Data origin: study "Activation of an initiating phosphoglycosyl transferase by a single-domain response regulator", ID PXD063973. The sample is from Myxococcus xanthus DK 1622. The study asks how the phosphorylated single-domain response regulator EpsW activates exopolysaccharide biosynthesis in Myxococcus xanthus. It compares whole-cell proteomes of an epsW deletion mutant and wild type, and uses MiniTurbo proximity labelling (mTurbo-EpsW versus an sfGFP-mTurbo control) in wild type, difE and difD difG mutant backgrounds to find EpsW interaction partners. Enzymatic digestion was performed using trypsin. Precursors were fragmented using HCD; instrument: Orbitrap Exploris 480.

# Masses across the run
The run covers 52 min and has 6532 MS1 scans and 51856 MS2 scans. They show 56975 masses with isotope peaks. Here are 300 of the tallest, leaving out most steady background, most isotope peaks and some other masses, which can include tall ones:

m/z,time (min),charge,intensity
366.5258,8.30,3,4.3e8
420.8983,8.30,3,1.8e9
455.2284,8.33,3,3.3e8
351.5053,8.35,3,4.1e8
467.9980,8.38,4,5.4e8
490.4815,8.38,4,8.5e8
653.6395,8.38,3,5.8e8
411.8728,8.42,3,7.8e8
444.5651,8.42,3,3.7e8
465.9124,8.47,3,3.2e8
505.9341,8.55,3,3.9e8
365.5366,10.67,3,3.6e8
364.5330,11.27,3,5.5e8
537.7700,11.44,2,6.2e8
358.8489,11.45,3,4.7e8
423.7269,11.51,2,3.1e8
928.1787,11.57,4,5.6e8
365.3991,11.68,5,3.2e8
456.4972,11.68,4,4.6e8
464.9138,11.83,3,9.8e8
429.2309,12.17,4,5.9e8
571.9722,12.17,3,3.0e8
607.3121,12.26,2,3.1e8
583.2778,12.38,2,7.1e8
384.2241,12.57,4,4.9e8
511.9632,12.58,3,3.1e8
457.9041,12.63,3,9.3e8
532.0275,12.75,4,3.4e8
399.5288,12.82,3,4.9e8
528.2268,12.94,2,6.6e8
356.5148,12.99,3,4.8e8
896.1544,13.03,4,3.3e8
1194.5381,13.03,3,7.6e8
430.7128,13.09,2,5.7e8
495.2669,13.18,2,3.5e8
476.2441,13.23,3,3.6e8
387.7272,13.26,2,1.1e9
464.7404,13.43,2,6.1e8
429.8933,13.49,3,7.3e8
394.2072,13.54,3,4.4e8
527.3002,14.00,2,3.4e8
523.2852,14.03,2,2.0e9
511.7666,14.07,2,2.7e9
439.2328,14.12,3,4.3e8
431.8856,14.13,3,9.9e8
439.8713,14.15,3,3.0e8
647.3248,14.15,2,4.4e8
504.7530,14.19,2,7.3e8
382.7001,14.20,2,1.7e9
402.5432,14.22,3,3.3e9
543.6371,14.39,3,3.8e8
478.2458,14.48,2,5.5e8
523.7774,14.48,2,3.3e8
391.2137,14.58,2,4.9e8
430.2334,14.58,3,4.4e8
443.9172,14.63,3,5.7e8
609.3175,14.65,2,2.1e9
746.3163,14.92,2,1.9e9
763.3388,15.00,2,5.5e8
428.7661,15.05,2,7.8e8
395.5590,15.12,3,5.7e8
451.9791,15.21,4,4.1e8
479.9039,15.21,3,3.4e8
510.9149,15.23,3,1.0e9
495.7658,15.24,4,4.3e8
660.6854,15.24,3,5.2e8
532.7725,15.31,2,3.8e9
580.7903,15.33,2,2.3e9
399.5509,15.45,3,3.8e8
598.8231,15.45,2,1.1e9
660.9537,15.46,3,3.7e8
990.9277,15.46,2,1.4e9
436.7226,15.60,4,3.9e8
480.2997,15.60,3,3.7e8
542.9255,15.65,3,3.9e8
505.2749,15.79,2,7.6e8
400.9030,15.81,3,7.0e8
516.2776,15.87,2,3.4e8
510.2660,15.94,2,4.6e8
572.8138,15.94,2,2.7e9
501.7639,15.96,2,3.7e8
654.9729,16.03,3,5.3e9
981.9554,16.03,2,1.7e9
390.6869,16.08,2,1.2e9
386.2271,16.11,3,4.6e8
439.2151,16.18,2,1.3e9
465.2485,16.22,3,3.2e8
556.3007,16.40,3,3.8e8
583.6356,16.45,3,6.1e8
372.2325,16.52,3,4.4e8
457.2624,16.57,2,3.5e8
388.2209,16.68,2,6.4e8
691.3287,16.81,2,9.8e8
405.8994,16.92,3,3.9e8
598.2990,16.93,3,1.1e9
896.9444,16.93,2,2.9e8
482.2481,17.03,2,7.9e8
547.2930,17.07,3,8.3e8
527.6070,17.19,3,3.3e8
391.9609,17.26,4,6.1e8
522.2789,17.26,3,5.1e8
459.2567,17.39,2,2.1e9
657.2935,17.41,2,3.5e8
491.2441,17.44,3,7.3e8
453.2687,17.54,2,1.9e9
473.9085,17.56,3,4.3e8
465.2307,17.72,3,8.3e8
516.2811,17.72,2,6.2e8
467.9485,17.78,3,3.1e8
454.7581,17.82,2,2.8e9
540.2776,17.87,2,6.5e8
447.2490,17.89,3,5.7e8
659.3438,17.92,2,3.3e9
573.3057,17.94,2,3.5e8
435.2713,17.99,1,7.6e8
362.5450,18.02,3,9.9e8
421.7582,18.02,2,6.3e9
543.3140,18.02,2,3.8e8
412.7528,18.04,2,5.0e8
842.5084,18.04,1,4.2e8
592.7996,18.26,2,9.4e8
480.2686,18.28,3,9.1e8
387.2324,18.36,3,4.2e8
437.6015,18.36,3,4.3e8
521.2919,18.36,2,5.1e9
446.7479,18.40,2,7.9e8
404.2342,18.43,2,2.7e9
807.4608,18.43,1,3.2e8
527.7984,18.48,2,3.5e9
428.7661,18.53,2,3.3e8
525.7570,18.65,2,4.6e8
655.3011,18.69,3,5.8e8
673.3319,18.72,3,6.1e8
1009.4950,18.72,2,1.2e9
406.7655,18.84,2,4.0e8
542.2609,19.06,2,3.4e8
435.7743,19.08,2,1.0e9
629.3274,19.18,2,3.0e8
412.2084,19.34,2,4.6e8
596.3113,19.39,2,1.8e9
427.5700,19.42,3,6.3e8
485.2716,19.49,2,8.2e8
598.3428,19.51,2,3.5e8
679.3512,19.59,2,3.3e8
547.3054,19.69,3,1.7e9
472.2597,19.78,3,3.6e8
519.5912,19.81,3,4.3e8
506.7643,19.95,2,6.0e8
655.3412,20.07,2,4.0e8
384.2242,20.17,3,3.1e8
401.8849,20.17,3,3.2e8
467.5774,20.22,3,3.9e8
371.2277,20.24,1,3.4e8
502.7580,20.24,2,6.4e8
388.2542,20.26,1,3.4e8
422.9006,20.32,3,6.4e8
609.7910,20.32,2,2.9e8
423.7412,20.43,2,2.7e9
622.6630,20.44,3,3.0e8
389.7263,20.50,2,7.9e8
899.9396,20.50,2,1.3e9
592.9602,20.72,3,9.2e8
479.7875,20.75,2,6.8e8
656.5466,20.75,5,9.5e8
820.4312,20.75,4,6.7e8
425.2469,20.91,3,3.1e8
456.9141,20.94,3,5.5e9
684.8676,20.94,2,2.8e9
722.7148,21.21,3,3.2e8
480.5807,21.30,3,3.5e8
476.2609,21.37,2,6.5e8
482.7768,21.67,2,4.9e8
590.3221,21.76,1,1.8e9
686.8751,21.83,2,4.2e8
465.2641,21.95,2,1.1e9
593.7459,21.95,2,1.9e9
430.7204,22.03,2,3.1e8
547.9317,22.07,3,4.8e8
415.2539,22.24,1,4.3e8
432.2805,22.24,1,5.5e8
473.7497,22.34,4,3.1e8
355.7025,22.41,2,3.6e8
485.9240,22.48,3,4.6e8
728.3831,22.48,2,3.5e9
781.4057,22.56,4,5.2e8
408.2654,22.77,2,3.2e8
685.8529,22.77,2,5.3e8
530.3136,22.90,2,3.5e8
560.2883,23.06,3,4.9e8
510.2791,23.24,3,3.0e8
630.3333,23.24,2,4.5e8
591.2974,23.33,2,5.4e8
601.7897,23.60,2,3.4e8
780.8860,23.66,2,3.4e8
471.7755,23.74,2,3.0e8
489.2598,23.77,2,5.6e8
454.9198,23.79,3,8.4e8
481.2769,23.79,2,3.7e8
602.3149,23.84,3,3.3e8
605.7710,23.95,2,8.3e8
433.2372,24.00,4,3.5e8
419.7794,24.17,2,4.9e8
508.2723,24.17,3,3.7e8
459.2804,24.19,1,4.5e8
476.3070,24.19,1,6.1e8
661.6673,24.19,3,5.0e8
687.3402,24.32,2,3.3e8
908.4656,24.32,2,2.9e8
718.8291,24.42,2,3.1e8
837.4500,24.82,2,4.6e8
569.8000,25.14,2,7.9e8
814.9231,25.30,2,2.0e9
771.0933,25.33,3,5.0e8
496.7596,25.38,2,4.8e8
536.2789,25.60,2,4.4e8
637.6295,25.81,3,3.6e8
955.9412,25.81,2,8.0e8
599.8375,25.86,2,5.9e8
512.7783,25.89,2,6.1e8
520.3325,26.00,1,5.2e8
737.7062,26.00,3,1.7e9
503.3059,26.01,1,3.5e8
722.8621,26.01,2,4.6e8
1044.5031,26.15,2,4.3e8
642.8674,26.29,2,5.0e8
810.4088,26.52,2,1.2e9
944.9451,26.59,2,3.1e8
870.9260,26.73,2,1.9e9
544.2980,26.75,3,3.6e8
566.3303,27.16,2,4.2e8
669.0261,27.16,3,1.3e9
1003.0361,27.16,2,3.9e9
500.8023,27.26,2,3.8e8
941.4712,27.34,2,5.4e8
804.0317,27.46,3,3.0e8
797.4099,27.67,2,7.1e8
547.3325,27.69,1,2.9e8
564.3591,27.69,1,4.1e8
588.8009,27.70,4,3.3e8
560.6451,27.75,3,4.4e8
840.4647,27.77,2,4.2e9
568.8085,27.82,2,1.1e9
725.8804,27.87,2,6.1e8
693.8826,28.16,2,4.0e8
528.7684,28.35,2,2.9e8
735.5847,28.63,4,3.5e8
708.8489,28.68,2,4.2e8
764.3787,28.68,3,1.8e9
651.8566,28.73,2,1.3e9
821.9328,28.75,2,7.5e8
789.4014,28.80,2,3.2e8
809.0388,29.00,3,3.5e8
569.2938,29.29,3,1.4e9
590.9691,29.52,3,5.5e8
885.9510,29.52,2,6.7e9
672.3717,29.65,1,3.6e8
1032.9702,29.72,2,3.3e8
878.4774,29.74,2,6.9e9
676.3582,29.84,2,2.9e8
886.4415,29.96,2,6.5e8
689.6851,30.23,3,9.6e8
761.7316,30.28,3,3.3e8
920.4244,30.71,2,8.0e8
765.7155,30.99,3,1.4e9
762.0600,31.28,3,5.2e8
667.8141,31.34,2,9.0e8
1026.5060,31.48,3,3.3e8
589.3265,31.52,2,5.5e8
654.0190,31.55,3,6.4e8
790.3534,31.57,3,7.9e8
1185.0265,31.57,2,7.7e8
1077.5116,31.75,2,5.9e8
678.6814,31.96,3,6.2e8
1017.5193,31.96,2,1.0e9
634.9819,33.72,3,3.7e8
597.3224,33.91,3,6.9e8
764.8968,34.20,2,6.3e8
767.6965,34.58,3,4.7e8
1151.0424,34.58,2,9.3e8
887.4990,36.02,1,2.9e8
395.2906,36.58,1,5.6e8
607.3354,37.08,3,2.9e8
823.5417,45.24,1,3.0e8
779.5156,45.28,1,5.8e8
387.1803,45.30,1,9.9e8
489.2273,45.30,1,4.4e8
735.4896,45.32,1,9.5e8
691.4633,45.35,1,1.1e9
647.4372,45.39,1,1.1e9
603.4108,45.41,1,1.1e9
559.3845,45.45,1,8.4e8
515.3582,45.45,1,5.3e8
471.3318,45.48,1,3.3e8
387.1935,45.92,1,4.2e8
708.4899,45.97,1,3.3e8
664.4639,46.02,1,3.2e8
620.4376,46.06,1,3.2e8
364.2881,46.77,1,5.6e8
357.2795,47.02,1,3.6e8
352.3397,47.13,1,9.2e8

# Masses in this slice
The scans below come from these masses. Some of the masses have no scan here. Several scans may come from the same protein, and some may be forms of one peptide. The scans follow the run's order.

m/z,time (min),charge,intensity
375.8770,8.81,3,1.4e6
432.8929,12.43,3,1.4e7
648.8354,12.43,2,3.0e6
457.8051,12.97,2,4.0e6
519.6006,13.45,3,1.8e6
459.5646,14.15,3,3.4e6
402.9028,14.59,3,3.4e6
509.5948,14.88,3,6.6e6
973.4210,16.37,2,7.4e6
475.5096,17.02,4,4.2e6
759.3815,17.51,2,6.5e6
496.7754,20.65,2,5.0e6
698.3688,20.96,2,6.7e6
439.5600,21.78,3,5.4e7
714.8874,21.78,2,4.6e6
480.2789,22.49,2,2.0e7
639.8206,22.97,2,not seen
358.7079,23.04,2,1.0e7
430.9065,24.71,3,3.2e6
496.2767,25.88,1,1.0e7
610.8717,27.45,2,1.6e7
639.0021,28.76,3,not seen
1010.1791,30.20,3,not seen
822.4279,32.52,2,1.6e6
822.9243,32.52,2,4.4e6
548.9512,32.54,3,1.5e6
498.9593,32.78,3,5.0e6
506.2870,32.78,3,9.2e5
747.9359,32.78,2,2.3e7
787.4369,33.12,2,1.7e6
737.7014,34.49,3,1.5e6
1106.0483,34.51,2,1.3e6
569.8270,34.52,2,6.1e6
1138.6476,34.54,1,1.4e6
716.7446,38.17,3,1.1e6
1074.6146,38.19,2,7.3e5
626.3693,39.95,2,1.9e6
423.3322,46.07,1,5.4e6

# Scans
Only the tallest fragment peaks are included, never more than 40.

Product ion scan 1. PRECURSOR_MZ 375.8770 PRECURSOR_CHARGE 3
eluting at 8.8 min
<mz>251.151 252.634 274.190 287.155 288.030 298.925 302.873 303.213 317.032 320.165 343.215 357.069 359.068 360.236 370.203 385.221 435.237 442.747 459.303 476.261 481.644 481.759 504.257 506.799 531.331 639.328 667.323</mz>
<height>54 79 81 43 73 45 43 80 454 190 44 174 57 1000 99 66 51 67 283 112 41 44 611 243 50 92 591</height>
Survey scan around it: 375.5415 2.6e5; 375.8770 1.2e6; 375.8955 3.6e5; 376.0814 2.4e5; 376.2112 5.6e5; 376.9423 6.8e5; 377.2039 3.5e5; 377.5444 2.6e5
Assigned peaks: b4++ = 252.63; b2-NH3 = 287.16; y2 = 303.21; y3-NH3 = 343.22; y3 = 360.24; precursor-NH3+++ = 370.20; y4 = 459.30; b8++ = 476.26; b4 = 504.26; a5 = 639.33; b5 = 667.32
Best candidate: FRAEYVGKR, 99%
From: Methionine synthase (metH, Q1DAW7)

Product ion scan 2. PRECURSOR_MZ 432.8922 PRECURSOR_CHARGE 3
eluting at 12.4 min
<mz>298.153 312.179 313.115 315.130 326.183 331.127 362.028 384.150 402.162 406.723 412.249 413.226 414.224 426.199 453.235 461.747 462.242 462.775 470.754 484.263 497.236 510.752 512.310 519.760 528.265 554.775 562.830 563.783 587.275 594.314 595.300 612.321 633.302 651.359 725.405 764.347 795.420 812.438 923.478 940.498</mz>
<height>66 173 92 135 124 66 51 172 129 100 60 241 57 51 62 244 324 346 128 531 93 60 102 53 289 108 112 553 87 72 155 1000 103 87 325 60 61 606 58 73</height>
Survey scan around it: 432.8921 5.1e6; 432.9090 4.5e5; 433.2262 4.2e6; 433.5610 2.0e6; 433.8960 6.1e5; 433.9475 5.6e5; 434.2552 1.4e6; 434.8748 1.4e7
Assigned peaks: y5-NH3++ = 298.15; y2 = 312.18; int(DQS-H2O) = 313.12; int(ADQ) = 315.13; int(DQS) = 331.13; int(ADQS) = 402.16; y7++ = 406.72; y3 = 413.23; y8-H2O++ = 461.75; y8-NH3++ = 462.24; y8++ = 470.75; y4 = 484.26; y9++ = 528.27; y10-H2O++ = 554.78; y10++ = 563.78; y5-H2O = 594.31; y5-NH3 = 595.30; y5 = 612.32; y6 = 725.41; y7 = 812.44; y8-NH3 = 923.48; y8 = 940.50
Best candidate: GLADQSIQATHR, 99%
From: Methyl-accepting chemotaxis protein (MCP) signaling domain (MXAN_3453, Q1D6S3)

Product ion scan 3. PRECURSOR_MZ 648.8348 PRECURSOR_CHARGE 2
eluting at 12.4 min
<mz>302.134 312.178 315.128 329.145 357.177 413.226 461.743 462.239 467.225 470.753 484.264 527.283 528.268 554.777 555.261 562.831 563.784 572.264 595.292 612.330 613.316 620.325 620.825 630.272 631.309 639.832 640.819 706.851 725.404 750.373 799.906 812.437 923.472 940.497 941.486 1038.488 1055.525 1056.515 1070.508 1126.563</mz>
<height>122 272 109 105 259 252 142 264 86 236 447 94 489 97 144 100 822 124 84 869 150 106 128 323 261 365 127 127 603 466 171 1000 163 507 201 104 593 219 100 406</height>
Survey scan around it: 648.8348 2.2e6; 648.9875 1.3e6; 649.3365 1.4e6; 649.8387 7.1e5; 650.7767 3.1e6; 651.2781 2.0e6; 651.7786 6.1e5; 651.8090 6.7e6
Same neutral mass as scan 2, at another charge and at about the same time. The peaks in common include that scan's y4, y5, y6, y7, y8, y8++, y9++ and y10++.
Assigned peaks: y2 = 312.18; int(ADQ) = 315.13; b4 = 357.18; y3 = 413.23; y8-H2O++ = 461.74; y8-NH3++ = 462.24; b5-H2O = 467.23; y8++ = 470.75; y4 = 484.26; y9++ = 528.27; y10-H2O++ = 554.78; y10++ = 563.78; b6 = 572.26; y5-NH3 = 595.29; y5 = 612.33; y11++ = 620.33; y11++ isotope = 620.83; precursor-H2O++ = 639.83; y6 = 725.40; y7 = 812.44; y8-NH3 = 923.47; y8 = 940.50; y9-NH3 = 1038.49; y9 = 1055.53; y10 = 1126.56
Best candidate: GLADQSIQATHR, 99%
From: Methyl-accepting chemotaxis protein (MCP) signaling domain (MXAN_3453, Q1D6S3)

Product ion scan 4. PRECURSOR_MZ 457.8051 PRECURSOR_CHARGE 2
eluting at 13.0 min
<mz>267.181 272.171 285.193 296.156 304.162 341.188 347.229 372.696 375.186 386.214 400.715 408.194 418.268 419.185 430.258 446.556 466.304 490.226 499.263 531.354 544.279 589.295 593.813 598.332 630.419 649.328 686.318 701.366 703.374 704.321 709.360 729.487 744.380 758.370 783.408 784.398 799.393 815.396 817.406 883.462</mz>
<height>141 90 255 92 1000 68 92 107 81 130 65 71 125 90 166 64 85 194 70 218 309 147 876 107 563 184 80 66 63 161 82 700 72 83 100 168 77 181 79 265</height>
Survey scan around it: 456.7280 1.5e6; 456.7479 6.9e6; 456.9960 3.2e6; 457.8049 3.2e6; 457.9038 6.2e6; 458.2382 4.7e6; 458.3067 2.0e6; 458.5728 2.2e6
Assigned peaks: b3-H2O = 267.18; b3 = 285.19; y3 = 347.23; y4 = 418.27; y5 = 531.35; y6 = 630.42; y7 = 729.49
Best candidate: GKVVLATVK, 99%
From: Methionine synthase (metH, Q1DAW7)
Apparently also in the isolation window: GQVNRIDVADER, 3+, precursor 457.90. Ions: y2 = 304.16; y4 = 490.23; y5 = 589.30; y6 = 704.32; b7 = 783.41; y7 = 817.41

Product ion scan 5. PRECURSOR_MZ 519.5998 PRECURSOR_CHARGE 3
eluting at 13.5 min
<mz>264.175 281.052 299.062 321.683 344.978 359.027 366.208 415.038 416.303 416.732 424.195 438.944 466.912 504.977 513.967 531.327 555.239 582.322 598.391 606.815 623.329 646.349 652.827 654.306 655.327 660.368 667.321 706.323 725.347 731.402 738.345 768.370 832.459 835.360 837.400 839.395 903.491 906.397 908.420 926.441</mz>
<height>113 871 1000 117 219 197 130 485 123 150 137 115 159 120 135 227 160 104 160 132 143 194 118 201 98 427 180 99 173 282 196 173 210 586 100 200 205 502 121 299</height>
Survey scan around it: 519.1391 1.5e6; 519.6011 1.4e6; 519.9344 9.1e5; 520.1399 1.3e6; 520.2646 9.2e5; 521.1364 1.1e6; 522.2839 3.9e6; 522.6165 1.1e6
Assigned peaks: y5-H2O++ = 321.68; y6++ = 366.21; y3 = 416.30; y7++ = 416.73; b4 = 424.20; y12+++ = 466.91; y4 = 531.33; b5 = 555.24; b6 = 654.31; y5 = 660.37; b7 = 725.35; y6 = 731.40; y7 = 832.46; y8 = 903.49
Best candidate: SAHQMVATAEDLKR, 99%
From: Methionine synthase (metH, Q1DAW7)

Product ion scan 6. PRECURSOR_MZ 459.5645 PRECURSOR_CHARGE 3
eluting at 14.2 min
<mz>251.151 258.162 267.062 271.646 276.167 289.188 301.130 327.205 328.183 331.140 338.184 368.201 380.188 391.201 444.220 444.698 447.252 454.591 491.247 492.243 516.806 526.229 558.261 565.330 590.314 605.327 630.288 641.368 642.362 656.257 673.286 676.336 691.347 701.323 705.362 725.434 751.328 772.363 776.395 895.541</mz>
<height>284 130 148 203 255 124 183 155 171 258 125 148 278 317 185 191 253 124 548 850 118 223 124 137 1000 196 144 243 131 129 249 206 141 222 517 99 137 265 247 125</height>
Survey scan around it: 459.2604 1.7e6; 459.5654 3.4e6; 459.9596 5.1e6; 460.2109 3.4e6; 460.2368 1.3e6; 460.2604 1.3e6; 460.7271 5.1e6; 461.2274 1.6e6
Assigned peaks: y2 = 276.17; b3 = 338.18; y4 = 492.24; y5 = 605.33; b5 = 630.29; b6 = 701.32; b7 = 772.36
Best candidate: THVYEAAISETR, 99%
From: Transcriptional regulator (MXAN_4242, Q1D4K6)
Apparently also in the isolation window: TREGNDLYHEMQDTK, 4+, precursor 459.96. Ions: b4 = 444.22; y4 = 491.25; b5 = 558.26; b6 = 673.29; y6 = 751.33

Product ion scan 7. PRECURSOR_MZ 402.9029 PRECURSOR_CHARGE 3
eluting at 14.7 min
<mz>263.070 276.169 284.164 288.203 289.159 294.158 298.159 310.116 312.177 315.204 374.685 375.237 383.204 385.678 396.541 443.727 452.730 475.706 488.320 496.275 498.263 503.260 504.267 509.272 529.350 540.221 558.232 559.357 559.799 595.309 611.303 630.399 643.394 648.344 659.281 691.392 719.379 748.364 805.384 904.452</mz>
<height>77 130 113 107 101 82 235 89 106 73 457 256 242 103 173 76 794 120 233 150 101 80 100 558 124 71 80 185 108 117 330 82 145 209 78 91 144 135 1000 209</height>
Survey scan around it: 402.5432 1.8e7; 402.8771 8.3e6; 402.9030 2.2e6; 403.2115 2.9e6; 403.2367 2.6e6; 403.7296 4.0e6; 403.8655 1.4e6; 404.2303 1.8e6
Assigned peaks: y2 = 276.17; b5++ = 289.16; y3 = 375.24; b3 = 383.20; y4 = 488.32; y5 = 559.36; y6 = 630.40; b6 = 648.34; a7 = 691.39; b7 = 719.38
Best candidate: ERPPPAALVTR, 99%
From: Methionine synthase (metH, Q1DAW7)
Apparently also in the isolation window: STLVGHDTFTK, 3+, precursor 402.54. Ions: y4 = 496.28; y5 = 611.30; y6 = 748.36; y7 = 805.38; y8 = 904.45

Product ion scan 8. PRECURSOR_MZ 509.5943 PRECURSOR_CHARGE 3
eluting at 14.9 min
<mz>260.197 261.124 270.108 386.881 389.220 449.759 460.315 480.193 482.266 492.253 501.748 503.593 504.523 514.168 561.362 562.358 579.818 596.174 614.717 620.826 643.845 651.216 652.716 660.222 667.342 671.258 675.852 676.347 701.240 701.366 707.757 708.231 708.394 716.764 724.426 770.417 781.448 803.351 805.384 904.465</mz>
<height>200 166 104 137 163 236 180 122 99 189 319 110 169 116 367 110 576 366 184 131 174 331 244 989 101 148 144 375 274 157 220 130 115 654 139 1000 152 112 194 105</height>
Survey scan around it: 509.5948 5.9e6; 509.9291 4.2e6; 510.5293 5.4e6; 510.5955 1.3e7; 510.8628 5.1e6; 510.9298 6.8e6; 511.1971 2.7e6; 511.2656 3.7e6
Assigned peaks: y2 = 260.20; b3-NH3 = 270.11; y4 = 460.32; precursor-H2O+++ = 503.59; y5 = 561.36; y11++ = 620.83; y12-H2O++ = 675.85; y12-NH3++ = 676.35; y6 = 724.43; y7 = 781.45; b8 = 803.35
Best candidate: GTQDKDTGYTTVLK, 90%
From: Transcriptional regulator (MXAN_4242, Q1D4K6)

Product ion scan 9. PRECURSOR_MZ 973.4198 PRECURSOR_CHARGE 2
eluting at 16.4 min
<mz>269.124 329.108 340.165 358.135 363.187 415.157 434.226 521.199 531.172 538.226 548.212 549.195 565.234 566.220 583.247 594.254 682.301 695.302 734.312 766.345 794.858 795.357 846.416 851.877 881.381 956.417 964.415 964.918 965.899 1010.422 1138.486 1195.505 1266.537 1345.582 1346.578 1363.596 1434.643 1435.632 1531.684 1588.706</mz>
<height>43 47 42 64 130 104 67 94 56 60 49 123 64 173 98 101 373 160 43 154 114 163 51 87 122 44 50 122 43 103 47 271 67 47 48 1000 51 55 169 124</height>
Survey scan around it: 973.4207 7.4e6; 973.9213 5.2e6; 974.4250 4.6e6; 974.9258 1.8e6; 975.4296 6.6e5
Assigned peaks: int(NGP) = 269.12; b3 = 358.14; y3 = 363.19; b4 = 415.16; y4 = 434.23; b6-H2O = 565.23; b6-NH3 = 566.22; b6 = 583.25; y5 = 594.25; y12++ = 682.30; y6 = 695.30; b8-NH3 = 734.31; y14++ = 766.35; y15++ = 794.86; y15++ isotope = 795.36; y16++ = 851.88; y7 = 881.38; precursor-H2O++ = 964.42; y8 = 1010.42; y9 = 1138.49; y10 = 1195.51; y11 = 1266.54; y12-H2O = 1345.58; y12-NH3 = 1346.58; y12 = 1363.60; y13 = 1434.64; y14 = 1531.68; y15 = 1588.71
Best candidate: NENGPAPAGQEWTC[Carbamidomethyl]ASEK, 99%
From: Lipoprotein (MXAN_6574, Q1CY27)

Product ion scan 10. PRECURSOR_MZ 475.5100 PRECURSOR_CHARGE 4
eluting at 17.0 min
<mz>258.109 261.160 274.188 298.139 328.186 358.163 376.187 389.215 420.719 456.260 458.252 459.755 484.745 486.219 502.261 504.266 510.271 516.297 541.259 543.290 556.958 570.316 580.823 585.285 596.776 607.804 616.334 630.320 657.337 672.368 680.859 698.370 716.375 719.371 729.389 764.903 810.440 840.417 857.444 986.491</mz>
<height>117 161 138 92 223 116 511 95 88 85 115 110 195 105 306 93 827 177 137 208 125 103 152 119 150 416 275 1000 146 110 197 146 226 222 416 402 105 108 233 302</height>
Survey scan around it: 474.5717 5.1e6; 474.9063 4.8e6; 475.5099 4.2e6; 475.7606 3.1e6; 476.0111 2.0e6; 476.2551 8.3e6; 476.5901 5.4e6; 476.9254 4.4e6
Assigned peaks: int(PAE) = 298.14; y8++ = 459.76; y14+++ = 510.27; y9++ = 516.30; y10++ = 580.82; y11++ = 616.33; y12++ = 680.86; y13++ = 716.38; y6 = 719.37; y14++ = 764.90
Best candidate: VLGTPAEAELAKTEEGRK, 90%
From: Methionine synthase (metH, Q1DAW7)
Apparently also in the isolation window: LVDIEQVSSTHAK, 3+, precursor 476.25. Ions: b3 = 328.19; y4 = 456.26; y5 = 543.29; b5 = 570.32; y6 = 630.32; b6 = 698.37; y7 = 729.39; y8 = 857.44; y9 = 986.49

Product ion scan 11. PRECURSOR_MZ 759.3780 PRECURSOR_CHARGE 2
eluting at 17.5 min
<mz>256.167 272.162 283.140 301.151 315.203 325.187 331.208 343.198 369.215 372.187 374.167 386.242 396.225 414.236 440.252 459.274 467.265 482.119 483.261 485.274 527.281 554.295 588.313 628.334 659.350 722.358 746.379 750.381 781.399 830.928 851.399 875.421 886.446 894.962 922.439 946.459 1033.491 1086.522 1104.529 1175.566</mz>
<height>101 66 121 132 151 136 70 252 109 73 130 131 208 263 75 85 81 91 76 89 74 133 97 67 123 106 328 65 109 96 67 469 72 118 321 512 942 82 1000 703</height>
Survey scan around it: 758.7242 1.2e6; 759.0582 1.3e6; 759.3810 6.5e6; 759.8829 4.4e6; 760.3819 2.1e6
Assigned peaks: int(ALA) = 256.17; int(SAL) = 272.16; int(AASA) = 301.15; a4 = 315.20; b4-H2O = 325.19; y3 = 331.21; b4 = 343.20; a5 = 386.24; b5-H2O = 396.23; b5 = 414.24; y4 = 459.27; b6-H2O = 467.27; b6 = 485.27; b7-H2O = 554.30; y5 = 588.31; y6 = 659.35; y7 = 746.38; precursor-H2O++ = 750.38; y8 = 875.42; y9 = 946.46; y10 = 1033.49; y11-H2O = 1086.52; y11 = 1104.53; y12 = 1175.57
Best candidate: ASALAASAESAEQVGR, 99%
From: Methyl-accepting chemotaxis protein (MCP) signaling domain (MXAN_3453, Q1D6S3)

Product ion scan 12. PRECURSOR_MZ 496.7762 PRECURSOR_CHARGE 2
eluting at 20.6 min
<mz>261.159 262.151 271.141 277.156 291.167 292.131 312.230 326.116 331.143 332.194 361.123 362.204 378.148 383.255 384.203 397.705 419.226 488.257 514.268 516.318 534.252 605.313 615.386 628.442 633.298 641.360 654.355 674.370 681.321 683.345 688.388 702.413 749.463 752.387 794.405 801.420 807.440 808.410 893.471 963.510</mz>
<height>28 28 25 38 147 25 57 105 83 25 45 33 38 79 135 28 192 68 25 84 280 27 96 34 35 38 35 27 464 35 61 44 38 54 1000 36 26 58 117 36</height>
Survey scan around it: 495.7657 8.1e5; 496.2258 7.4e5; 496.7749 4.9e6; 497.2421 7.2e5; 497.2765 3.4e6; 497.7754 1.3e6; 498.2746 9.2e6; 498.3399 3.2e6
Assigned peaks: int(LF) = 261.16; y3 = 291.17; b3 = 312.23; y4 = 362.20; y8++ = 397.71; y5 = 419.23; precursor-NH3++ = 488.26; y6 = 534.25; y7 = 681.32; y8 = 794.41; y9 = 893.47
Best candidate: VVLFDGASGK, 99%
From: Methionine synthase (metH, Q1DAW7)

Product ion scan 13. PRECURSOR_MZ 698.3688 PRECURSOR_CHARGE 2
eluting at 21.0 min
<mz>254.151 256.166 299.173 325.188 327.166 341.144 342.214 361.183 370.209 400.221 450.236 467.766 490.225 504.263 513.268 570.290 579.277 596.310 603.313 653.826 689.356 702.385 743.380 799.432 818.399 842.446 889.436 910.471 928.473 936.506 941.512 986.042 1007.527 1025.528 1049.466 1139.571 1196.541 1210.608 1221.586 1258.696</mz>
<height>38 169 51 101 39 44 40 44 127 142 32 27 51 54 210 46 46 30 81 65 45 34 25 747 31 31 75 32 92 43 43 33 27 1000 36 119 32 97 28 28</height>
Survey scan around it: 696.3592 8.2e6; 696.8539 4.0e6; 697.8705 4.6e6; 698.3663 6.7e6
Assigned peaks: b3 = 256.17; int(LAN) = 299.17; int(NPE) = 341.14; a4 = 342.21; y3 = 361.18; b4 = 370.21; y7++ = 400.22; b5-NH3 = 450.24; y4 = 490.23; y9-H2O++ = 504.26; y9++ = 513.27; y10++ = 570.29; b6-NH3 = 579.28; b6 = 596.31; y5 = 603.31; precursor-NH3++ = 689.36; y6 = 702.39; y7 = 799.43; y8-H2O = 910.47; y8 = 928.47; y9 = 1025.53; y10 = 1139.57; y11 = 1210.61
Best candidate: ALANPEPVIEDAR as its M+1 isotope, 90%
From: Alkyl hydroperoxide reductase AhpD (ahpD, Q1DC08)
Apparently also in the isolation window: VVFC[Carbamidomethyl]ATDDIAQR, 2+, precursor 697.84. Ions: y7 = 818.40; y8 = 889.44; y9 = 1049.47; y10 = 1196.54

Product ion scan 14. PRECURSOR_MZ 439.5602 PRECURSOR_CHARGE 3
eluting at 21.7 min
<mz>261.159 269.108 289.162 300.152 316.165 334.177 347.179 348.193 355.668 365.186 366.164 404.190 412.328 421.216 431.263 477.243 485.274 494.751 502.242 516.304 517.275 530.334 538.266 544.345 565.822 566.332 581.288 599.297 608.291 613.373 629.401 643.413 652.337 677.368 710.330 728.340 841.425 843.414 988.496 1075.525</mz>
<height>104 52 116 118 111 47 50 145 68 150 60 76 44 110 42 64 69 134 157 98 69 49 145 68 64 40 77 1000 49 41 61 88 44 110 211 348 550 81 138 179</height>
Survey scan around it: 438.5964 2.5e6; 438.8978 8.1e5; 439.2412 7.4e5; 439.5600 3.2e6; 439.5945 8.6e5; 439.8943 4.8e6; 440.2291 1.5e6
Assigned peaks: int(FL) = 261.16; int(HM) = 269.11; y5++ = 300.15; int(VSF-H2O) = 316.17; int(VSF) = 334.18; y3-H2O = 347.18; int(SFL) = 348.19; y6-H2O++ = 355.67; y3 = 365.19; y7++ = 421.22; int(LEPH) = 477.24; y8++ = 494.75; y4 = 502.24; y9++ = 538.27; y5-H2O = 581.29; y5 = 599.30; y6-H2O = 710.33; y6 = 728.34; y7 = 841.43; y8 = 988.50; y9 = 1075.53
Best candidate: AAVSFLEPHMSK, 99%
From: Methionine synthase (metH, Q1DAW7)

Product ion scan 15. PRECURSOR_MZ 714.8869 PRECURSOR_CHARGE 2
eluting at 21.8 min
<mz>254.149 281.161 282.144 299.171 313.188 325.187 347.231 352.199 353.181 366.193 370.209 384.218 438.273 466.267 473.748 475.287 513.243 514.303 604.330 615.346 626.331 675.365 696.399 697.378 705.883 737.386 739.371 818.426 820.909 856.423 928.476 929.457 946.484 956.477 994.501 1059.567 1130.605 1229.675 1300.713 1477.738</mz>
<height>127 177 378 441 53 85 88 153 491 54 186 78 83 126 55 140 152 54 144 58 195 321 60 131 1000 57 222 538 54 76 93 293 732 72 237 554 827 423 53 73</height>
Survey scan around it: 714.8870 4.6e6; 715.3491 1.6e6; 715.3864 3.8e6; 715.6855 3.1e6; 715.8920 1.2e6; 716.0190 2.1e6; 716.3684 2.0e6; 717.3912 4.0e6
Assigned peaks: b3-H2O = 281.16; b3-NH3 = 282.14; b3 = 299.17; int(ALQ) = 313.19; y3 = 347.23; b4-H2O = 352.20; b4-NH3 = 353.18; b4 = 370.21; b5-NH3 = 466.27; y8++ = 473.75; y4 = 475.29; y5 = 604.33; y11++ = 615.35; y6 = 675.37; precursor-H2O++ = 705.88; b7-NH3 = 737.39; y7 = 818.43; y8-H2O = 928.48; y8-NH3 = 929.46; y8 = 946.48; y9 = 1059.57; y10 = 1130.61; y11 = 1229.68; y12 = 1300.71
Best candidate: QAVALQE[Methyl]AEQTVK, 90%
From: Methyl-accepting chemotaxis protein (MCP) signaling domain (MXAN_3453, Q1D6S3)

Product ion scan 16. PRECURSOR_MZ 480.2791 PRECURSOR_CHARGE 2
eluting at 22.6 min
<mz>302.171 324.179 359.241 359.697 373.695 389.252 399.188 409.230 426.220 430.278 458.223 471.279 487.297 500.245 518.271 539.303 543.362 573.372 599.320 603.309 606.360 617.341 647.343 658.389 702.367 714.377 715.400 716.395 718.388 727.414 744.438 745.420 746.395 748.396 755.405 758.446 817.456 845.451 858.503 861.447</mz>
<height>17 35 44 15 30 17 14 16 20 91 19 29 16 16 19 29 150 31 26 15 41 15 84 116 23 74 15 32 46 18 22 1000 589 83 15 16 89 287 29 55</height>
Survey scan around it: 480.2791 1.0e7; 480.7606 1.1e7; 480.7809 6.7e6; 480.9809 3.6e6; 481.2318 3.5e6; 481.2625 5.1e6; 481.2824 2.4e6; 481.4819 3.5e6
Assigned peaks: b3 = 302.17; y3 = 359.24; b4-H2O = 399.19; y4 = 430.28; precursor-H2O++ = 471.28; y5 = 543.36; y6 = 658.39; y7-H2O = 727.41; y7 = 745.42; y8 = 858.50
Best candidate: TLSDLAAIR, 99%
From: Methyl-accepting chemotaxis protein (MCP) signaling domain (MXAN_3453, Q1D6S3)

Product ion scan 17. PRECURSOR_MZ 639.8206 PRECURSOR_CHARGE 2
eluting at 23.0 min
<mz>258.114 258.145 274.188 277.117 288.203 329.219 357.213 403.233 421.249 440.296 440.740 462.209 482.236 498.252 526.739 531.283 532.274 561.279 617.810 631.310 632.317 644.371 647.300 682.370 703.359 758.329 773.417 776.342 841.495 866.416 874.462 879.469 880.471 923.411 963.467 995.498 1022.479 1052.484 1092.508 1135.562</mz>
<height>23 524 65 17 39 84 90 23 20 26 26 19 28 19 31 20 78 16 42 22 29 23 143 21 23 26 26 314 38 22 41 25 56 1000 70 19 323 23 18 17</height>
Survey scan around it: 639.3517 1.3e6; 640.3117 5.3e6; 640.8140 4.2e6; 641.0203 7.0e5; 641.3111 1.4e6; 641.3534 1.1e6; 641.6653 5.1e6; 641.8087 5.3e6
Assigned peaks: y2 = 274.19; y5 = 531.28; precursor-NH3++ = 631.31; y6 = 644.37; y7 = 773.42; y8 = 874.46
Best candidate: AGEFTELEAGVR, 90%
From: Transcription elongation factor, GreA/GreB family (MXAN_6882, Q1CX76)

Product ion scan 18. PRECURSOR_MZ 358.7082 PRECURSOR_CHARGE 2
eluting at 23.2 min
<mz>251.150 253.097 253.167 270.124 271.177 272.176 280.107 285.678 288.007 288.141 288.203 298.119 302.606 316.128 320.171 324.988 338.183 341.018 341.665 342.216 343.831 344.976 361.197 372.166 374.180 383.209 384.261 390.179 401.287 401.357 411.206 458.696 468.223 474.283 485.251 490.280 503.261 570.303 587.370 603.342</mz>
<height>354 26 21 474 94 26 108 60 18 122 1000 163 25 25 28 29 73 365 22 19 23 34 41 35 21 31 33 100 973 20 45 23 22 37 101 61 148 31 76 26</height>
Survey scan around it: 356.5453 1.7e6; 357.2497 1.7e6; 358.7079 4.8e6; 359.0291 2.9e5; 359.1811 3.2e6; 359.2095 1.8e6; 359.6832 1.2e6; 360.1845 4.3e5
Assigned peaks: -
Best candidate: unassigned

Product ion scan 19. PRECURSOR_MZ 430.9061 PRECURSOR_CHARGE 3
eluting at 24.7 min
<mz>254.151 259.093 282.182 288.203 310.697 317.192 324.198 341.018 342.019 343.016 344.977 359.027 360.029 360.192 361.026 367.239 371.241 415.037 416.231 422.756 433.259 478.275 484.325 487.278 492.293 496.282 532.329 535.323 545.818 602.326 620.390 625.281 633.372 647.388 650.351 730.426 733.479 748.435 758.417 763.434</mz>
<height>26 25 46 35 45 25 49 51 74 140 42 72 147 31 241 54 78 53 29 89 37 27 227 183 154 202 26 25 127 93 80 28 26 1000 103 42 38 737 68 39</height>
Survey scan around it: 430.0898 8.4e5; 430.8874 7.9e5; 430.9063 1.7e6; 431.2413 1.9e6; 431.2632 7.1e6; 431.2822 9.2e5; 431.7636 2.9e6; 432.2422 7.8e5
Assigned peaks: y2 = 288.20; y5++ = 310.70; y6++ = 367.24; y7-H2O++ = 422.76; y8-H2O++ = 487.28; y4 = 492.29; y8++ = 496.28; y9++ = 545.82; y5 = 620.39; y6 = 733.48
Best candidate: EAVEELKGFLR, 99%
From: Methionine synthase (metH, Q1DAW7)

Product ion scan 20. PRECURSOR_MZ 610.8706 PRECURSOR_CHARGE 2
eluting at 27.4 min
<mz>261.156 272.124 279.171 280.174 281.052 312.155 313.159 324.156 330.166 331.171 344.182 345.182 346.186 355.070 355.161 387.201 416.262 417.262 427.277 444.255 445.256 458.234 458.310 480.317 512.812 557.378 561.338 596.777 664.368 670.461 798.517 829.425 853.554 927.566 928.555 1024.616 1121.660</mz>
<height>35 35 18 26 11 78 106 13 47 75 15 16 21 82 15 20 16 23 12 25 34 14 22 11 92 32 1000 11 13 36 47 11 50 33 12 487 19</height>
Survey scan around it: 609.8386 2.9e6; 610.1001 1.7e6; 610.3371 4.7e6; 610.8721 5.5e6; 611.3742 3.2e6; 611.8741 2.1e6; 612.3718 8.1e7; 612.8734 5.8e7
Assigned peaks: int(PPE) = 324.16; int(PEQ) = 355.16; y4 = 458.31; y9++ = 512.81; y5 = 557.38; y10++ = 561.34; b6 = 664.37; y6 = 670.46; y7 = 798.52; y8 = 927.57; y9 = 1024.62; y10 = 1121.66
Best candidate: VPPEQLVLAVR, 99%
From: Methionine synthase (metH, Q1DAW7)

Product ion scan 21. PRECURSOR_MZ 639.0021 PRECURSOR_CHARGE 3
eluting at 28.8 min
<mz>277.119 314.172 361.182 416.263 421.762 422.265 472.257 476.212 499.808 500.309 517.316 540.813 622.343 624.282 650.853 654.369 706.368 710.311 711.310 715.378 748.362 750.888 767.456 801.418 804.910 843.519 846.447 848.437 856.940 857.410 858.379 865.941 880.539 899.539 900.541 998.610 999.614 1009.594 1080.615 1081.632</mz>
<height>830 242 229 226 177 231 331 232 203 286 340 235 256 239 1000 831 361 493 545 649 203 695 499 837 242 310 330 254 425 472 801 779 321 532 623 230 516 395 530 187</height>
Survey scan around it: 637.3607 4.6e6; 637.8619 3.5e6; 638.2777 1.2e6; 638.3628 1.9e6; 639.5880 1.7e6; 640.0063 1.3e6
Assigned peaks: b3 = 314.17; y3 = 416.26; y4 = 517.32; y9++ = 540.81; y10++ = 622.34; y11++ = 650.85; y5 = 654.37; y12-H2O++ = 706.37; y12++ = 715.38; y13++ = 750.89; y6 = 767.46; y14++ = 801.42; y15-H2O++ = 856.94; y15++ = 865.94; y7 = 880.54; y9 = 1080.62
Best candidate: ALETAEGYAELLHTQLR, 99%
From: Methionine synthase (metH, Q1DAW7)

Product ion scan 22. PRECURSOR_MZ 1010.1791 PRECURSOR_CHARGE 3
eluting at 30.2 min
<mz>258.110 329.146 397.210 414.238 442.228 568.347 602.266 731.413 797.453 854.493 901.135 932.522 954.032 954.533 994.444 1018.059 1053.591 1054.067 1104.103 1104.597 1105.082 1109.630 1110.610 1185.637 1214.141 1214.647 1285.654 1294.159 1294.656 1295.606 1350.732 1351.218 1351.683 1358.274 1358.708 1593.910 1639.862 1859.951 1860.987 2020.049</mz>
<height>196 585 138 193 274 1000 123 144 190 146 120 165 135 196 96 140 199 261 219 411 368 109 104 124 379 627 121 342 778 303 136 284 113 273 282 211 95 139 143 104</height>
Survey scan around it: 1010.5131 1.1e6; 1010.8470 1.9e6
Assigned peaks: b3 = 258.11; b4 = 329.15; y8-NH3++ = 414.24; b5 = 442.23; y6 = 568.35; b6 = 602.27; y7 = 731.41; y16++ = 797.45; y19++ = 954.03; y19++ isotope = 954.53; b10 = 994.44; y20++ = 1018.06; y21++ = 1053.59; y22++ = 1104.10; y22++ isotope = 1104.60; y10 = 1109.63; y23++ = 1185.64; y24++ = 1214.14; y24++ isotope = 1214.65; y25-NH3++ = 1285.65; y25++ = 1294.16; y25++ isotope = 1294.66; y16 = 1593.91
Best candidate: GAEALC[Carbamidomethyl]GYTAQEALGGGLTVHQLYPPGVAK, 90%
From: histidine kinase (MXAN_6866, Q1CX90)

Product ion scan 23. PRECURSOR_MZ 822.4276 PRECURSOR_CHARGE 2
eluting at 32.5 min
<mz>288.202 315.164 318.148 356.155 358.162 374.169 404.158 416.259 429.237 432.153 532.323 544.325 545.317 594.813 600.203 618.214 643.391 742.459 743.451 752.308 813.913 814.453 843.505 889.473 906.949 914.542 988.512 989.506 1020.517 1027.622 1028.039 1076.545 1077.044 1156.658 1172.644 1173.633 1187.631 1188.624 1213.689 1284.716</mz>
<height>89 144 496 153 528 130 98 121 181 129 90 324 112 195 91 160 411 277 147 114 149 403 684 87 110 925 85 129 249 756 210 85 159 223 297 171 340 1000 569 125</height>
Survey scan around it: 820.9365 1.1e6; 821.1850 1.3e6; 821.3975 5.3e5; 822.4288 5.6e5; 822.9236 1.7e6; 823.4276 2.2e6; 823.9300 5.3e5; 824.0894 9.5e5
Assigned peaks: y2 = 288.20; y3 = 416.26; y4 = 544.33; b7-NH3 = 600.20; y5 = 643.39; y6 = 742.46; precursor-NH3++ = 813.91; y7 = 843.51; y8 = 914.54; y9 = 1027.62; y10 = 1156.66; y11 = 1213.69; y12 = 1284.72
Best candidate: MGNGAGELATVVQQLR, 99%
From: Methyl-accepting chemotaxis protein (MCP) signaling domain (MXAN_3453, Q1D6S3)

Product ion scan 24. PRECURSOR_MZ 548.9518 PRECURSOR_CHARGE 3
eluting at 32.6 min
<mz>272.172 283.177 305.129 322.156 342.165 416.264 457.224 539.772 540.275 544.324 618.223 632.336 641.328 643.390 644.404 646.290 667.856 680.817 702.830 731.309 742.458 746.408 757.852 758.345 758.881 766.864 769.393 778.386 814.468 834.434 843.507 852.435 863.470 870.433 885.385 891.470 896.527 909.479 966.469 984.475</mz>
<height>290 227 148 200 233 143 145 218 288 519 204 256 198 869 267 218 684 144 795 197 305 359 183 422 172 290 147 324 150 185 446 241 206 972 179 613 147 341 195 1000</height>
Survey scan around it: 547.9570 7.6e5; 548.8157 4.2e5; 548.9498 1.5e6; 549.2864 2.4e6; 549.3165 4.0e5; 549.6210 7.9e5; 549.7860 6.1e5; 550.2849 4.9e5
Compared with scan 23, this peptide measures about 0.99 Da heavier. The peaks in common include that scan's y3, y4, y5, y6 and y7.
Assigned peaks: y3 = 416.26; y4 = 544.32; b7 = 618.22; y5 = 643.39; b8 = 731.31; y6 = 742.46; y7 = 843.51; b10-H2O = 885.39; y8-H2O = 896.53
Best candidate: MGN[Deamidated]GAGELATVVQQLR, 90%
From: Methyl-accepting chemotaxis protein (MCP) signaling domain (MXAN_3453, Q1D6S3)

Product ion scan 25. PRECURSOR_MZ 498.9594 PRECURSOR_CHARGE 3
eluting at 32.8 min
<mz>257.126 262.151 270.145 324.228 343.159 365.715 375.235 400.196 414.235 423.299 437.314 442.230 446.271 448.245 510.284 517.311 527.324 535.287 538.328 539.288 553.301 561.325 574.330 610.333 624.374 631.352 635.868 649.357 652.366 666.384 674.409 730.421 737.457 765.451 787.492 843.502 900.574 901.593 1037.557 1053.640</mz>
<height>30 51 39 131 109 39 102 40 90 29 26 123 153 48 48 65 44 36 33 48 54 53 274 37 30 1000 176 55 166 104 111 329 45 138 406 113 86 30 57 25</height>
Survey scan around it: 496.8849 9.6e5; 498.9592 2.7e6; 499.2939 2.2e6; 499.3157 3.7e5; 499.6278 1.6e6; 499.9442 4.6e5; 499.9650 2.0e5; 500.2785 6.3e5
Assigned peaks: int(GGAA) = 257.13; y2 = 262.15; int(PIL) = 324.23; b4 = 343.16; y8++ = 365.72; y3 = 375.24; a5 = 414.24; int(VPIL) = 423.30; b5 = 442.23; y4 = 446.27; y5 = 517.31; y11++ = 527.32; b6 = 539.29; y6 = 574.33; a7 = 624.37; y7 = 631.35; b7 = 652.37; y8 = 730.42; a8 = 737.46; b8 = 765.45; y9 = 843.50; y11 = 1053.64
Best candidate: AGVDVPILVGGAALSR, 99%
From: Methionine synthase (metH, Q1DAW7)

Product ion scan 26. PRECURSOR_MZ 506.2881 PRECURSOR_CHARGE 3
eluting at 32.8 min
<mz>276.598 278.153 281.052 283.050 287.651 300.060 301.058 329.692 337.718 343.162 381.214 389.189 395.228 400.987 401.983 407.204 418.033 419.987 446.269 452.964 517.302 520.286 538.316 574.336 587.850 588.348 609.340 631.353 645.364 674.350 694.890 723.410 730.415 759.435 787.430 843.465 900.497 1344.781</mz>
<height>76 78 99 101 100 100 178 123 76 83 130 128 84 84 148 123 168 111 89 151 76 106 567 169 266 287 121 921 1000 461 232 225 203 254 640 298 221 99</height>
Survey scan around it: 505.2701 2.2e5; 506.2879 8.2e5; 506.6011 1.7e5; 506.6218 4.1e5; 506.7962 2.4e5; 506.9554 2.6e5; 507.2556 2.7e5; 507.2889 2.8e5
Assigned peaks: -
Best candidate: none found

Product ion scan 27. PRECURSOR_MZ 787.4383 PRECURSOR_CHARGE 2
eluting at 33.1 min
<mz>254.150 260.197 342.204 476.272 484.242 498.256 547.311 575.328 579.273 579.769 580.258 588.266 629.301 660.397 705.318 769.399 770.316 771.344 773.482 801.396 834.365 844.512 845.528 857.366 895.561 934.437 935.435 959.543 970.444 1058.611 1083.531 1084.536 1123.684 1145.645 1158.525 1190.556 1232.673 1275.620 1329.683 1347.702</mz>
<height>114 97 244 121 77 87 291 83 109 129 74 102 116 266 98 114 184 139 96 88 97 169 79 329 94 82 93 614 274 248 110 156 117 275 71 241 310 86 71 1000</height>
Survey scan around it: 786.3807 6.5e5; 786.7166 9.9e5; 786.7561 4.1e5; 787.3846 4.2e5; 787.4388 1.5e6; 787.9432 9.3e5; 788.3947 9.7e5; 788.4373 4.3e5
Assigned peaks: y2 = 260.20; b3 = 342.20; y4 = 476.27; b5-H2O = 498.26; y5 = 547.31; y6 = 660.40; y7 = 773.48; b8 = 801.40; y8 = 844.51; y9 = 959.54; y10 = 1058.61; y11 = 1145.65; y12 = 1232.67; y13-H2O = 1329.68; y13 = 1347.70
Best candidate: LIDSSVDAIIATDLK, 99%
From: histidine kinase (MXAN_6866, Q1CX90)

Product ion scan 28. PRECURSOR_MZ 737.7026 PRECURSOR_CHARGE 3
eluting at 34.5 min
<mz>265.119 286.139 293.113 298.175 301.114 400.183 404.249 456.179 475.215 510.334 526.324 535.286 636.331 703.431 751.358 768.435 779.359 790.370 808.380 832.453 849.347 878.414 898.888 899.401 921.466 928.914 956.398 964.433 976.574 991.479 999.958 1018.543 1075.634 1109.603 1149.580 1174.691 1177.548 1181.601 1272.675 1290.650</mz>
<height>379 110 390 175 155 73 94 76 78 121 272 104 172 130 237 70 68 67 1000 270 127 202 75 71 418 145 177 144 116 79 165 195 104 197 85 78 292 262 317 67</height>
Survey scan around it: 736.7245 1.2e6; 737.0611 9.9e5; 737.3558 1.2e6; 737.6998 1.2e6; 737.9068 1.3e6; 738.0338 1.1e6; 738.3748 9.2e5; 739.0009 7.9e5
Assigned peaks: int(IGD) = 286.14; b5 = 475.22; y5 = 535.29; y6 = 636.33; y7 = 751.36; y8-H2O = 790.37; y8 = 808.38; b8 = 878.41; y9 = 921.47; b9 = 991.48; y11 = 1149.58; b11 = 1177.55; b12 = 1290.65
Best candidate: TSSAQFQQLADIIGDTSSSVR, 99%
From: Methyl-accepting chemotaxis protein (MCP) signaling domain (MXAN_3453, Q1D6S3)

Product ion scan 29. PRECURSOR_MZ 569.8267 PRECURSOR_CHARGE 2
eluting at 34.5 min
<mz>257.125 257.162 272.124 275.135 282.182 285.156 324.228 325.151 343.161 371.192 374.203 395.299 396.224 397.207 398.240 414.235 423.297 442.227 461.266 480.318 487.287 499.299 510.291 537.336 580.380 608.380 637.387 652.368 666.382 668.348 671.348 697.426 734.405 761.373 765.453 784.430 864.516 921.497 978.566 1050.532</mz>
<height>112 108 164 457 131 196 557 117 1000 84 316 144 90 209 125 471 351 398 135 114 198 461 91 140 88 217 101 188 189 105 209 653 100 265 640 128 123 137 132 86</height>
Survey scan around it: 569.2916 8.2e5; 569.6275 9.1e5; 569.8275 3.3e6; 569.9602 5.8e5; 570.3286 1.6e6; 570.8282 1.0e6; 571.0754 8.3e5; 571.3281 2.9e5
Against scan 25, this peptide measures about 356.22 Da lighter. Shared peaks include that scan's b4, b5, b7 and b8. Moved by the same mass: scan 25's y7 to 275.14 (y4 here), y8 to 374.20 (y5 here), y9 to 487.29 (y6 here), y11 to 697.43 (y8 here).
Assigned peaks: y4-H2O = 257.13; int(GVD) = 272.12; y4 = 275.14; int(VGGA) = 285.16; int(PIL) = 324.23; b4-H2O = 325.15; b4 = 343.16; int(GVDV) = 371.19; y5 = 374.20; a5 = 414.24; int(VPIL) = 423.30; b5 = 442.23; int(PILVG) = 480.32; y6 = 487.29; int(PILVGG) = 537.34; b7 = 652.37; y8 = 697.43; b8 = 765.45; b9 = 864.52; b11 = 978.57
Best candidate: AGVDVPILVGGAA, 99%
From: Methionine synthase (metH, Q1DAW7)

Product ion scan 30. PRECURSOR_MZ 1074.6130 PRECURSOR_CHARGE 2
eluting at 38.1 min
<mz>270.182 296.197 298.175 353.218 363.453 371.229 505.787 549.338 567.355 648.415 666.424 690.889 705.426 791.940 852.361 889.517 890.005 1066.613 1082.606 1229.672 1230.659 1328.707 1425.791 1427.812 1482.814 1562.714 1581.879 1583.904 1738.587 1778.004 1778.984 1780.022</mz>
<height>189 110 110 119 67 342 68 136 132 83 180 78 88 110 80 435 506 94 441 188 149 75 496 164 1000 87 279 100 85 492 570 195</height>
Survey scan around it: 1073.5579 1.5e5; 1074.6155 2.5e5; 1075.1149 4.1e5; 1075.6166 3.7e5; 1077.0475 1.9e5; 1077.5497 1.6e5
Assigned peaks: b3 = 270.18; int(PVV) = 296.20; int(TPV) = 298.18; b4-H2O = 353.22; b4 = 371.23; b6-H2O = 549.34; b6 = 567.36; b7-H2O = 648.42; b7 = 666.42; b8-H2O = 705.43; y17++ = 889.52; b11 = 1066.61; y10 = 1082.61; y11 = 1229.67; y13 = 1425.79; y14 = 1482.81; y15 = 1581.88; y17 = 1778.00
Best candidate: GVLTPVVGPVFPLEQGAQALR, 90%
From: Oxidoreductase, zinc-binding dehydrogenase family (MXAN_6107, Q1CZD1)

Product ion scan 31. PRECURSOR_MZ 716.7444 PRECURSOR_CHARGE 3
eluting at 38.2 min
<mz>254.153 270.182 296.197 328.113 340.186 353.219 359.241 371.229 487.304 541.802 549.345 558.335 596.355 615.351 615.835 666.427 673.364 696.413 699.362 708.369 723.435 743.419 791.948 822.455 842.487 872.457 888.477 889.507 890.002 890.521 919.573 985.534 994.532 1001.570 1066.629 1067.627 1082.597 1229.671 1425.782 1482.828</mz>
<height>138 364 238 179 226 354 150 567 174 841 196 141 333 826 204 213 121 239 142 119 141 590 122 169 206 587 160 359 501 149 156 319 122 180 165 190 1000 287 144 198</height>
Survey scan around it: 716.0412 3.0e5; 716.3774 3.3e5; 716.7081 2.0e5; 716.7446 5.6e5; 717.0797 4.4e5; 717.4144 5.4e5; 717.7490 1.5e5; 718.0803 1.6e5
The same neutral mass as scan 30, at another charge and at about the same time. The peaks in common include scan 30's b4, b7, b11, y10, y11, y13, y14 and y17++.
Assigned peaks: int(VGP) = 254.15; b3 = 270.18; int(PVV) = 296.20; int(PLE) = 340.19; b4-H2O = 353.22; y3 = 359.24; b4 = 371.23; y4 = 487.30; y10++ = 541.80; b6-H2O = 549.35; y5 = 558.34; y6 = 615.35; b7 = 666.43; b8 = 723.44; y7 = 743.42; y8 = 872.46; y17++ = 889.51; y17++ isotope = 890.00; b10 = 919.57; y9 = 985.53; b11 = 1066.63; b11 isotope = 1067.63; y10 = 1082.60; y11 = 1229.67; y13 = 1425.78; y14 = 1482.83
Best candidate: GVLTPVVGPVFPLEQGAQALR, 99%
From: Oxidoreductase, zinc-binding dehydrogenase family (MXAN_6107, Q1CZD1)

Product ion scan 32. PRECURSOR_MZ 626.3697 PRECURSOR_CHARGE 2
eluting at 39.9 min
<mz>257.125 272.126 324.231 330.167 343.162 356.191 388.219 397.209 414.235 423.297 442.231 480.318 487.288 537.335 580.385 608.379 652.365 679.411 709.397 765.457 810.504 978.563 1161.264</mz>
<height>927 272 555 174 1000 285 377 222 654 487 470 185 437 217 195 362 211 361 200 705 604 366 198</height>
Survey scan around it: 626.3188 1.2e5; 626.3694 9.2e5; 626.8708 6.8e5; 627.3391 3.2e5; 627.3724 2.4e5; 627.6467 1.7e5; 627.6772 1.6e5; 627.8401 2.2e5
Compared with scan 29, the neutral mass is about 113.09 Da heavier. The peaks in common include that scan's b4, b5, b7, b8 and b11. Shifted by that mass: that scan's y4 to 388.22 (y5 here), y5 to 487.29 (y6 here), y8 to 810.50 (y9 here).
Assigned peaks: int(GGAA) = 257.13; int(GVD) = 272.13; int(PIL) = 324.23; b4 = 343.16; y5 = 388.22; a5 = 414.24; int(VPIL) = 423.30; b5 = 442.23; int(PILVG) = 480.32; y6 = 487.29; b7 = 652.37; b8 = 765.46; y9 = 810.50; b11 = 978.56
Best candidate: AGVDVPILVGGAAL, 90%
From: Methionine synthase (metH, Q1DAW7)

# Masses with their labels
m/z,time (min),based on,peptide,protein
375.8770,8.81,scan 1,FRAEYVGKR,metH
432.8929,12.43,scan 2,GLADQSIQATHR,Methyl-accepting chemotaxis protein (MCP) signaling domain (Q1D6S3)
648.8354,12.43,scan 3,GLADQSIQATHR,Methyl-accepting chemotaxis protein (MCP) signaling domain (Q1D6S3)
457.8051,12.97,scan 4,GKVVLATVK,metH
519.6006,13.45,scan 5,SAHQMVATAEDLKR,metH
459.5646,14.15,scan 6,THVYEAAISETR,Transcriptional regulator (Q1D4K6)
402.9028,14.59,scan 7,ERPPPAALVTR,metH
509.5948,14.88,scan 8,GTQDKDTGYTTVLK,Transcriptional regulator (Q1D4K6)
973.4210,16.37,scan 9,NENGPAPAGQEWTC[Carbamidomethyl]ASEK,Lipoprotein (Q1CY27)
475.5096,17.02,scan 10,VLGTPAEAELAKTEEGRK,metH
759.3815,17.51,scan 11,ASALAASAESAEQVGR,Methyl-accepting chemotaxis protein (MCP) signaling domain (Q1D6S3)
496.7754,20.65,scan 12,VVLFDGASGK,metH
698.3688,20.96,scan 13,ALANPEPVIEDAR as its M+1 isotope,ahpD
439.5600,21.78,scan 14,AAVSFLEPHMSK,metH
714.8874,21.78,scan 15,QAVALQE[Methyl]AEQTVK,Methyl-accepting chemotaxis protein (MCP) signaling domain (Q1D6S3)
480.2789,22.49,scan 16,TLSDLAAIR,Methyl-accepting chemotaxis protein (MCP) signaling domain (Q1D6S3)
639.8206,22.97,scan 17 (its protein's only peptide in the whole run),AGEFTELEAGVR,"Transcription elongation factor, GreA/GreB family (Q1CX76) (rests on one peptide)"
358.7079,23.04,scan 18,unlabelled,-
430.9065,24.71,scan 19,EAVEELKGFLR,metH
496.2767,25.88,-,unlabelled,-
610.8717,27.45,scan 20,VPPEQLVLAVR,metH
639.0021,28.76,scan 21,ALETAEGYAELLHTQLR,metH
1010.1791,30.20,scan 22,GAEALC[Carbamidomethyl]GYTAQEALGGGLTVHQLYPPGVAK,histidine kinase (Q1CX90)
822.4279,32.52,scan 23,MGNGAGELATVVQQLR,Methyl-accepting chemotaxis protein (MCP) signaling domain (Q1D6S3)
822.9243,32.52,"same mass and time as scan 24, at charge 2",MGN[Deamidated]GAGELATVVQQLR,Methyl-accepting chemotaxis protein (MCP) signaling domain (Q1D6S3)
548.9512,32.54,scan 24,MGN[Deamidated]GAGELATVVQQLR,Methyl-accepting chemotaxis protein (MCP) signaling domain (Q1D6S3)
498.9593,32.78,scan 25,AGVDVPILVGGAALSR,metH
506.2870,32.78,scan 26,unlabelled,-
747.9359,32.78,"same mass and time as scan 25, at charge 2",AGVDVPILVGGAALSR,metH
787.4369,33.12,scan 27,LIDSSVDAIIATDLK,histidine kinase (Q1CX90)
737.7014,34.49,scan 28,TSSAQFQQLADIIGDTSSSVR,Methyl-accepting chemotaxis protein (MCP) signaling domain (Q1D6S3)
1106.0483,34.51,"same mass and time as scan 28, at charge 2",TSSAQFQQLADIIGDTSSSVR,Methyl-accepting chemotaxis protein (MCP) signaling domain (Q1D6S3)
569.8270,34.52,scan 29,AGVDVPILVGGAA,metH
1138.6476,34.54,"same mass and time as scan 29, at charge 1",AGVDVPILVGGAA,metH
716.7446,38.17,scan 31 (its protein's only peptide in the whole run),GVLTPVVGPVFPLEQGAQALR,"Oxidoreductase, zinc-binding dehydrogenase family (Q1CZD1) (rests on one peptide)"
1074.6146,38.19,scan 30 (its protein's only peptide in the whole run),GVLTPVVGPVFPLEQGAQALR,"Oxidoreductase, zinc-binding dehydrogenase family (Q1CZD1) (rests on one peptide)"
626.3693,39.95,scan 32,AGVDVPILVGGAAL,metH
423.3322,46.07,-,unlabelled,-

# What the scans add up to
- Scans 1, 4, 5, 7, 10, 12, 14, 19, 20, 21, 25, 29 and 32: 13 peptides of Methionine synthase (metH, Q1DAW7). These scans cover residues 690-701, 708-716, 745-755, 771-800, 858-868, 921-938, 944-954, 976-985, 1053-1069 and 1086-1094 of its 1152 residues.
- Scans 2, 3, 11, 15, 16, 23, 24 and 28: 6 peptides of Methyl-accepting chemotaxis protein (MCP) signaling domain (MXAN_3453, Q1D6S3). These scans cover residues 448-463, 476-488, 501-516, 525-533, 597-608 and 643-663 of its 737 residues.
- Scans 6 and 8: 2 peptides of Transcriptional regulator (MXAN_4242, Q1D4K6). These scans cover residues 49-62 and 81-92 of its 143 residues.
- Scans 22 and 27: 2 peptides of histidine kinase (MXAN_6866, Q1CX90). These scans cover residues 453-467 and 476-505 of its 672 residues.